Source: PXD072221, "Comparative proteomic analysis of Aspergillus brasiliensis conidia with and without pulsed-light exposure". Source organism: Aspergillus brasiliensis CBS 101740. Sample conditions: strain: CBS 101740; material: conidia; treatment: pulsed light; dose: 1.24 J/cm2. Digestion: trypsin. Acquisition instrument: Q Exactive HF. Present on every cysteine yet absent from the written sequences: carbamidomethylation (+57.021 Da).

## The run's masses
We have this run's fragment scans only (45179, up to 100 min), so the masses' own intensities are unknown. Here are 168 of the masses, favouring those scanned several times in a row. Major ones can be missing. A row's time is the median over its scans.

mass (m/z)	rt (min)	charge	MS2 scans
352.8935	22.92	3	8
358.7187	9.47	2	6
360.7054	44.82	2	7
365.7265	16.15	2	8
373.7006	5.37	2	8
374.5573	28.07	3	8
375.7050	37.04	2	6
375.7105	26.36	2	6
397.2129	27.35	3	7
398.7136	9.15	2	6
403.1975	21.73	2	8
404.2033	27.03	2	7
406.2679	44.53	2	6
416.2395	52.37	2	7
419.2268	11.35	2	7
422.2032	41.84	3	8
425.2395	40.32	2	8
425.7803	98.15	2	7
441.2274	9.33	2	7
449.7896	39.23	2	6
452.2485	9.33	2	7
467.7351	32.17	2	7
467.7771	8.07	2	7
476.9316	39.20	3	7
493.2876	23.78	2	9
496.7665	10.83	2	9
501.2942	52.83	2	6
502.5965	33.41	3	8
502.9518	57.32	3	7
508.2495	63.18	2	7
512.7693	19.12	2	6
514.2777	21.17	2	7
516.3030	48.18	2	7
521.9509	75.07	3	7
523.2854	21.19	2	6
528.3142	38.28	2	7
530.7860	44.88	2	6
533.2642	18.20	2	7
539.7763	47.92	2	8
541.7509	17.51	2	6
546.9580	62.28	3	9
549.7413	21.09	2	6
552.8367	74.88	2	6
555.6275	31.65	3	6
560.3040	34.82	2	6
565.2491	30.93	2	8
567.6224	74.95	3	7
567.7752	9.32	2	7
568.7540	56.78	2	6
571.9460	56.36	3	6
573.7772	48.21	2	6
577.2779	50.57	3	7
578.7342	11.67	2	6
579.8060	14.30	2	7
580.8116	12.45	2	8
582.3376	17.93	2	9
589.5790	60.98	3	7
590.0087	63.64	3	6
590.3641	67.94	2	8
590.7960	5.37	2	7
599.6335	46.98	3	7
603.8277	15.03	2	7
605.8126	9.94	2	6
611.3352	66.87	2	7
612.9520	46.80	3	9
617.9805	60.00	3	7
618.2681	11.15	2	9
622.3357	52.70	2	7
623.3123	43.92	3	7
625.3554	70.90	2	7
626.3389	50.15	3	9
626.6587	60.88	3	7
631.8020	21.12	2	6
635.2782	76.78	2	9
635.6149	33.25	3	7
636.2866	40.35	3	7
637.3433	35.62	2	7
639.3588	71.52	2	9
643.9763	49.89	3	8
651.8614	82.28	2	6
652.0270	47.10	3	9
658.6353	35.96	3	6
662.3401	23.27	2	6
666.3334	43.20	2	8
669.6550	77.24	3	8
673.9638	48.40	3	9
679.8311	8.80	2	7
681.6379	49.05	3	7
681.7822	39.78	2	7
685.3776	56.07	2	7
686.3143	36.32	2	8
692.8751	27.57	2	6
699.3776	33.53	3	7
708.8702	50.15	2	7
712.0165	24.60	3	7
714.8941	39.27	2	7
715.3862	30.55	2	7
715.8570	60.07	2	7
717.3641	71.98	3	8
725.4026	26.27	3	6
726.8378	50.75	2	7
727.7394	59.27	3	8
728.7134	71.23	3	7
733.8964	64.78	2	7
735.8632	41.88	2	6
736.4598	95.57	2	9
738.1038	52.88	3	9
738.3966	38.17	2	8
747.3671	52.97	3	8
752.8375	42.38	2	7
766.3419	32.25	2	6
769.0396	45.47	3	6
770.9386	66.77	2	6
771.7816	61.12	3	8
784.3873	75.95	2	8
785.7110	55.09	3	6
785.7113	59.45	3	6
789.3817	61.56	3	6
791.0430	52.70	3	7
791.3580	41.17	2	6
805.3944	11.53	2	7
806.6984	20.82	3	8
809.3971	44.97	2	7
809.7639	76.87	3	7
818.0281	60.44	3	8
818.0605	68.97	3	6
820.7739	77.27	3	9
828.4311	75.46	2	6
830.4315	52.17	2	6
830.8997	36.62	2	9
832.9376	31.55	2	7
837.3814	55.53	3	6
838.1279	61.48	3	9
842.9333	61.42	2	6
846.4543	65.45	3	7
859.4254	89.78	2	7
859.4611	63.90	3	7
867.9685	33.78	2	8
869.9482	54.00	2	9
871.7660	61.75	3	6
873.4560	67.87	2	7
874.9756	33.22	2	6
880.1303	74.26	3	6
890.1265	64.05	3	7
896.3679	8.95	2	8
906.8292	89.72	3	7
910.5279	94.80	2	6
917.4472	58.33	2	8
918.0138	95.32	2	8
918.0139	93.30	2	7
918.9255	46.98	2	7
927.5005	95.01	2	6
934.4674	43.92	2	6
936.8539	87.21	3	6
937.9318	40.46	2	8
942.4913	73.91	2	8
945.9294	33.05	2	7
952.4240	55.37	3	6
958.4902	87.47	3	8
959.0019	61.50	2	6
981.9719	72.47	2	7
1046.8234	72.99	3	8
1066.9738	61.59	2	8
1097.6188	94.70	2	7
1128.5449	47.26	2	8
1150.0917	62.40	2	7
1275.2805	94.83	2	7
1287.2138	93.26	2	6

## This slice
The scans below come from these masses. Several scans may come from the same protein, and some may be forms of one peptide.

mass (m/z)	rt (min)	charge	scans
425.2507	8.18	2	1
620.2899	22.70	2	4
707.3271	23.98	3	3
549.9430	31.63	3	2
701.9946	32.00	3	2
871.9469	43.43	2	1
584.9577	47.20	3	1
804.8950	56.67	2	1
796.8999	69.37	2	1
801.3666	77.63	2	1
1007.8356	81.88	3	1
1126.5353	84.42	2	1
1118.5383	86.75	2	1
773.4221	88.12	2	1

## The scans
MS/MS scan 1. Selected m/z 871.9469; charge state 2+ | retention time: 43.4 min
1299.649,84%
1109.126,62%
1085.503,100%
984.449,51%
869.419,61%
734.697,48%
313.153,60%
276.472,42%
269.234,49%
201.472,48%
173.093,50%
Fragment annotation:
mz,ion
869.42,y8
984.45,y9
1085.50,y10
1299.65,y12
173.09,b2
313.15,b4-H2O
Candidate peptides:
1. TATGITLTDGTQYTATK [0.90]

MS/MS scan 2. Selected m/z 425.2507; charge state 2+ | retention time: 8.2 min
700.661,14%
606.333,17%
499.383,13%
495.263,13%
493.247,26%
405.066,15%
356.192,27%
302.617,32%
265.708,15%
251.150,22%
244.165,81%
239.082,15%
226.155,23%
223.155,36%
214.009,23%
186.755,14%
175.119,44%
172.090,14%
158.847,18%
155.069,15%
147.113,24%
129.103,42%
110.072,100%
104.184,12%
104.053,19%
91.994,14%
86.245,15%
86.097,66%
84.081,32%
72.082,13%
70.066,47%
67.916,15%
Fragment annotation:
mz,ion
147.11,y1
244.17,y2
251.15,b2
493.25,b4
606.33,b5
129.10,y1-H2O
226.16,y2-H2O
223.16,a2
356.19,int LQN
70.07,imm P
84.08,imm K-NH3
86.10,imm L/I
110.07,imm H
Candidate peptides:
1. HLQNLPK [0.85]
2. none of these [0.15]

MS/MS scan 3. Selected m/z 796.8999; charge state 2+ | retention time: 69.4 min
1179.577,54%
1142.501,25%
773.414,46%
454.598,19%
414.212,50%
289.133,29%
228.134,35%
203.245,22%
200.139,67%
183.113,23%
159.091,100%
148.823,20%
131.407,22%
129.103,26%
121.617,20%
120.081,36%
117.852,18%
Fragment annotation:
mz,ion
773.41,y7
1179.58,y10
228.13,b2
414.21,b3
129.10,y1-H2O
200.14,a2
120.08,imm F
159.09,imm W
Candidate peptides:
1. NLWFQMGEQVNVK [0.90]

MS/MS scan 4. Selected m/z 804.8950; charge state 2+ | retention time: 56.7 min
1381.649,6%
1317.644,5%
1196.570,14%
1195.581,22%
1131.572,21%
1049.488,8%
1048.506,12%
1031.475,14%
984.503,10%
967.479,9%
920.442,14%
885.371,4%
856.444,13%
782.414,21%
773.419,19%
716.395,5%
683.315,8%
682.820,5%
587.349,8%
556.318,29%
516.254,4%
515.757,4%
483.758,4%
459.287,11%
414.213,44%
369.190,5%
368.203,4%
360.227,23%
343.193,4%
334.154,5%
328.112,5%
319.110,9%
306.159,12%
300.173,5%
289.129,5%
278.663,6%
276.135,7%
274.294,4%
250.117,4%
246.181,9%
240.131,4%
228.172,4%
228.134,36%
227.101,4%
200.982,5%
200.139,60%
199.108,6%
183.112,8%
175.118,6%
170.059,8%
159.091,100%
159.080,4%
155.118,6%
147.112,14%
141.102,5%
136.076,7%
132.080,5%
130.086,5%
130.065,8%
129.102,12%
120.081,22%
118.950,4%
Against scan 3, this peptide measures about 15.99 Da heavier. The peaks in common include scan 3's b2, b3 and y7. Moved by the same mass: scan 3's y10 to 1195.58.
Fragment annotation:
mz,ion
147.11,y1
246.18,y2
360.23,y3
459.29,y4
587.35,y5
716.40,y6
773.42,y7
920.44,y8
1048.51,y9
1195.58,y10
1381.65,y11
228.13,b2
414.21,b3
129.10,y1-H2O
130.09,y1-NH3
228.17,y2-H2O
343.19,y3-NH3
984.50,y9-CH4SO
1031.48,y9-NH3
515.76,y9-H2O++
516.25,y9-NH3++
1131.57,y10-CH4SO
682.82,y11-NH3++
200.14,a2
276.14,int FQ
306.16,int WF-CO
334.15,int WF
120.08,imm F
159.09,imm W
Candidate peptides:
1. NLWFQM(+15.99)GEQVNVK [0.99]

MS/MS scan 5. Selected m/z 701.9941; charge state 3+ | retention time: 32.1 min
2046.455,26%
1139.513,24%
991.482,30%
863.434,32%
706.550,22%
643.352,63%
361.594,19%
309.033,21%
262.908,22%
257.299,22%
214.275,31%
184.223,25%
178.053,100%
Fragment annotation:
mz,ion
643.35,y6
863.43,y8
991.48,y9
Candidate peptides:
1. HAAEM(+15.99)AINQMQGYPIGNSR [0.30]
2. HAAEMAINQM(+15.99)QGYPIGNSR [0.25]
3. none of these [0.45]
The doubt is over which residue is modified.

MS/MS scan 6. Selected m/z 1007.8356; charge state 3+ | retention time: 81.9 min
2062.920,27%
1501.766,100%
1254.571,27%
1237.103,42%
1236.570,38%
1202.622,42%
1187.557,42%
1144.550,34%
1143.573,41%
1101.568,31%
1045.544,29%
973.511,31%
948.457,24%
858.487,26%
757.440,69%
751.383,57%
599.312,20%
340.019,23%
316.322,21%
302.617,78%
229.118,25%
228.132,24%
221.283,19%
Fragment annotation:
mz,ion
757.44,y7
858.49,y8
973.51,y9
1101.57,y10
1202.62,y11
1501.77,y14
751.38,y14++
228.13,int LN
Candidate peptides:
1. AESLNGCEIFNIVAPTTTQDTPSIELAK selected as M+2 [0.25]
2. AESLN(+0.98)GCEIFNIVAPTTTQDTPSIELAK selected as M+1 [0.25]
3. AESLNGCEIFN(+0.98)IVAPTTTQDTPSIELAK selected as M+1 [0.05]
4. none of these [0.45]
Deamidation and a 13C precursor both add about 1 Da.

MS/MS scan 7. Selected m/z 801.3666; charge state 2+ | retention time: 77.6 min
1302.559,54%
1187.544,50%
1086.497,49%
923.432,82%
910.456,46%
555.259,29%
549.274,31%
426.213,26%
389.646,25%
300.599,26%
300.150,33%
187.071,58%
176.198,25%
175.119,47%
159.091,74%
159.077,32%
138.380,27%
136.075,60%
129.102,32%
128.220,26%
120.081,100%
Fragment annotation:
mz,ion
175.12,y1
923.43,y7
1086.50,y8
1187.54,y9
1302.56,y10
187.07,b2
300.15,b3
159.08,a2
120.08,imm F
136.08,imm Y
159.09,imm W
Candidate peptides:
1. DALDTYSAQWFER [0.99]

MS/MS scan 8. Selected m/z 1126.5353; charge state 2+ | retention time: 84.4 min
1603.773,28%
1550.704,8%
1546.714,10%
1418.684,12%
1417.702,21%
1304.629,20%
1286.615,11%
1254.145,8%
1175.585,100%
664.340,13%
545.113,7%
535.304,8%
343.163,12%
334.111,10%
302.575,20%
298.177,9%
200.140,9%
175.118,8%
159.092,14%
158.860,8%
Fragment annotation:
mz,ion
175.12,y1
535.30,y4
664.34,y5
1175.59,y9
1304.63,y10
1417.70,y11
1603.77,y13
1286.62,y10-H2O
298.18,b3-H2O
159.09,imm W
Candidate peptides:
1. TTLWM(+15.99)GELEPWIDENFVR [0.90]

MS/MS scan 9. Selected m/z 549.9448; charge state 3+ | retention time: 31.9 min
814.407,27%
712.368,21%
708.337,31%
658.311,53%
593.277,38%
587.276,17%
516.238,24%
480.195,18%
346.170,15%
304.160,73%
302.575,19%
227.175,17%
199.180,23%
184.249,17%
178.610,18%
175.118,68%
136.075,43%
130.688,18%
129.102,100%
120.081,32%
Fragment annotation:
mz,ion
175.12,y1
304.16,y2
516.24,y4
587.28,y5
658.31,y6
814.41,y8
480.20,b4
593.28,b5
199.18,int IL-CO
227.18,int IL
Candidate peptides:
1. NNHNILQGVAAPDER [0.99]

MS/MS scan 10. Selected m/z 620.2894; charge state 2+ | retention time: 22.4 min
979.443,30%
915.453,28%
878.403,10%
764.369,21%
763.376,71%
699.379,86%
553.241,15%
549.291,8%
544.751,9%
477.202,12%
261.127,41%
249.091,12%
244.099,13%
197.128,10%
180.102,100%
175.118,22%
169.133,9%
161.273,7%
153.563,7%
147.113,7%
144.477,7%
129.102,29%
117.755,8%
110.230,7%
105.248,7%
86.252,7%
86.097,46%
Fragment annotation:
mz,ion
175.12,y1
553.24,y5
763.38,y7
878.40,y8
979.44,y9
261.13,b2
477.20,b4
699.38,y7-CH4SO
915.45,y9-CH4SO
197.13,b2-CH4SO
86.10,imm L/I
Candidate peptides:
1. IM(+15.99)TDPISGM(+15.99)SR [0.99]

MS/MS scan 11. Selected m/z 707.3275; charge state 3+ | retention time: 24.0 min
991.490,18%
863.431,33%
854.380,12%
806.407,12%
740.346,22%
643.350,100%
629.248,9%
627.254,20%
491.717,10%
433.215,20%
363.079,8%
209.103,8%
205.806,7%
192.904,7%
Fragment annotation:
mz,ion
433.22,y4
643.35,y6
806.41,y7
863.43,y8
991.49,y9
209.10,b2
627.25,b6
740.35,b7
854.38,b8
491.72,b9++
Candidate peptides:
1. HAAEM(+15.99)AINQM(+15.99)QGYPIGNSR [0.99]

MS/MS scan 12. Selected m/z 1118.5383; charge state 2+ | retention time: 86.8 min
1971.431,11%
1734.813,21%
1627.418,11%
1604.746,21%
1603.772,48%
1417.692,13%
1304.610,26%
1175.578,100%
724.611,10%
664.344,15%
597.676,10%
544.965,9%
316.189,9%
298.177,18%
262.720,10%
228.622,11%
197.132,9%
Relative to scan 8, this peptide measures about 15.99 Da lighter. The peaks in common include that scan's y5, y9, y10, y11 and y13.
Fragment annotation:
mz,ion
664.34,y5
1175.58,y9
1304.61,y10
1417.69,y11
1603.77,y13
1734.81,y14
316.19,b3
298.18,b3-H2O
Candidate peptides:
1. TTLWMGELEPWIDENFVR [0.90]

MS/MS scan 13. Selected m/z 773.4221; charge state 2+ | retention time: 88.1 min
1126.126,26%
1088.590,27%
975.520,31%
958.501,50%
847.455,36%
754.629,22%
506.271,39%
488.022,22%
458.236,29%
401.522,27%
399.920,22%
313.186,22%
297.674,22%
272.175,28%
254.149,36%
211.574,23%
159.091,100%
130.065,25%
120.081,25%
Fragment annotation:
mz,ion
506.27,y4
847.46,y7
975.52,y8
1088.59,y9
458.24,b4
958.50,y8-NH3
254.15,b3-H2O
159.09,imm W
Candidate peptides:
1. ASLWIQDLLMDLK [0.90]

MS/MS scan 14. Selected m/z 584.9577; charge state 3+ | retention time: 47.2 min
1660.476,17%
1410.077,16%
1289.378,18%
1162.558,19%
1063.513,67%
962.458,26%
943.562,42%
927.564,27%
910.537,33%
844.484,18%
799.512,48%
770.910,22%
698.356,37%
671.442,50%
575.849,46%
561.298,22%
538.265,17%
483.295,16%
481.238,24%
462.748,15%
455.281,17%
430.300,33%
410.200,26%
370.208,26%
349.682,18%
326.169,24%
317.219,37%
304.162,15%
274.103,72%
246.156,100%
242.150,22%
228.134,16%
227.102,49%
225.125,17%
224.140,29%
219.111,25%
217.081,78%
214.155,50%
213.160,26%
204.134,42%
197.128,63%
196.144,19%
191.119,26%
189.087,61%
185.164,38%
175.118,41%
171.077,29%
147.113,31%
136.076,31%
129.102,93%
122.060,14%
Fragment annotation:
mz,ion
175.12,y1
246.16,y2
561.30,y5
698.36,y6
349.68,y6++
962.46,y8
1063.51,y9
217.08,b2
274.10,b3
189.09,a2
228.13,int GVA
136.08,imm Y
Candidate peptides:
1. SEGVAFVTYTHISDAR [0.99]

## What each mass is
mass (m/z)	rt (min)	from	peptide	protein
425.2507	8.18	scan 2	HLQNLPK	Adenylosuccinate lyase (A0A1L9UXE2)
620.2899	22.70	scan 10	IM(+15.99)TDPISGM(+15.99)SR	RRM domain-containing protein (A0A1L9U4K3)
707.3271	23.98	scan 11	HAAEM(+15.99)AINQM(+15.99)QGYPIGNSR	RRM domain-containing protein (A0A1L9U4K3)
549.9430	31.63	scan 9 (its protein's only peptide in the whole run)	NNHNILQGVAAPDER	Uncharacterized protein (A0A1L9UWX1) (rests on one peptide)
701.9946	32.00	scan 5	HAAEM(+15.99)AINQMQGYPIGNSR (only a guess)	RRM domain-containing protein (A0A1L9U4K3), if the peptide is right
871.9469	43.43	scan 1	TATGITLTDGTQYTATK	Glucose-methanol-choline oxidoreductase N-terminal domain-containing protein (A0A1L9V1G5)
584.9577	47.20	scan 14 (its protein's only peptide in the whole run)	SEGVAFVTYTHISDAR	RRM domain-containing protein (A0A1L9U8A6) (rests on one peptide)
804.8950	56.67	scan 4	NLWFQM(+15.99)GEQVNVK	RRM domain-containing protein (A0A1L9U4K3)
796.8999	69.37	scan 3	NLWFQMGEQVNVK	RRM domain-containing protein (A0A1L9U4K3)
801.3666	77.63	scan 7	DALDTYSAQWFER	Adenylosuccinate lyase (A0A1L9UXE2)
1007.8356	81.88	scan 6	AESLNGCEIFNIVAPTTTQDTPSIELAK selected as M+2 (only a guess)	NAD-dependent epimerase/dehydratase domain-containing protein (A0A1L9US23), if the peptide is right
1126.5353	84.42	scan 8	TTLWM(+15.99)GELEPWIDENFVR	RRM domain-containing protein (A0A1L9U4K3)
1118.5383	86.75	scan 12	TTLWMGELEPWIDENFVR	RRM domain-containing protein (A0A1L9U4K3)
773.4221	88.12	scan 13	ASLWIQDLLMDLK	Adenylosuccinate lyase (A0A1L9UXE2)

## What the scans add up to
- Scans 2, 7 and 13: 3 peptides of Adenylosuccinate lyase (ASPBRDRAFT_406223, A0A1L9UXE2). These scans cover residues 169-181 and 307-326 of its 483 residues.
- Scans 3, 4, 8, 10, 11 and 12: 4 peptides of RRM domain-containing protein (ASPBRDRAFT_137633, A0A1L9U4K3). These scans cover residues 66-96, 193-203 and 334-352 of its 403 residues. Scan 5 may belong here too.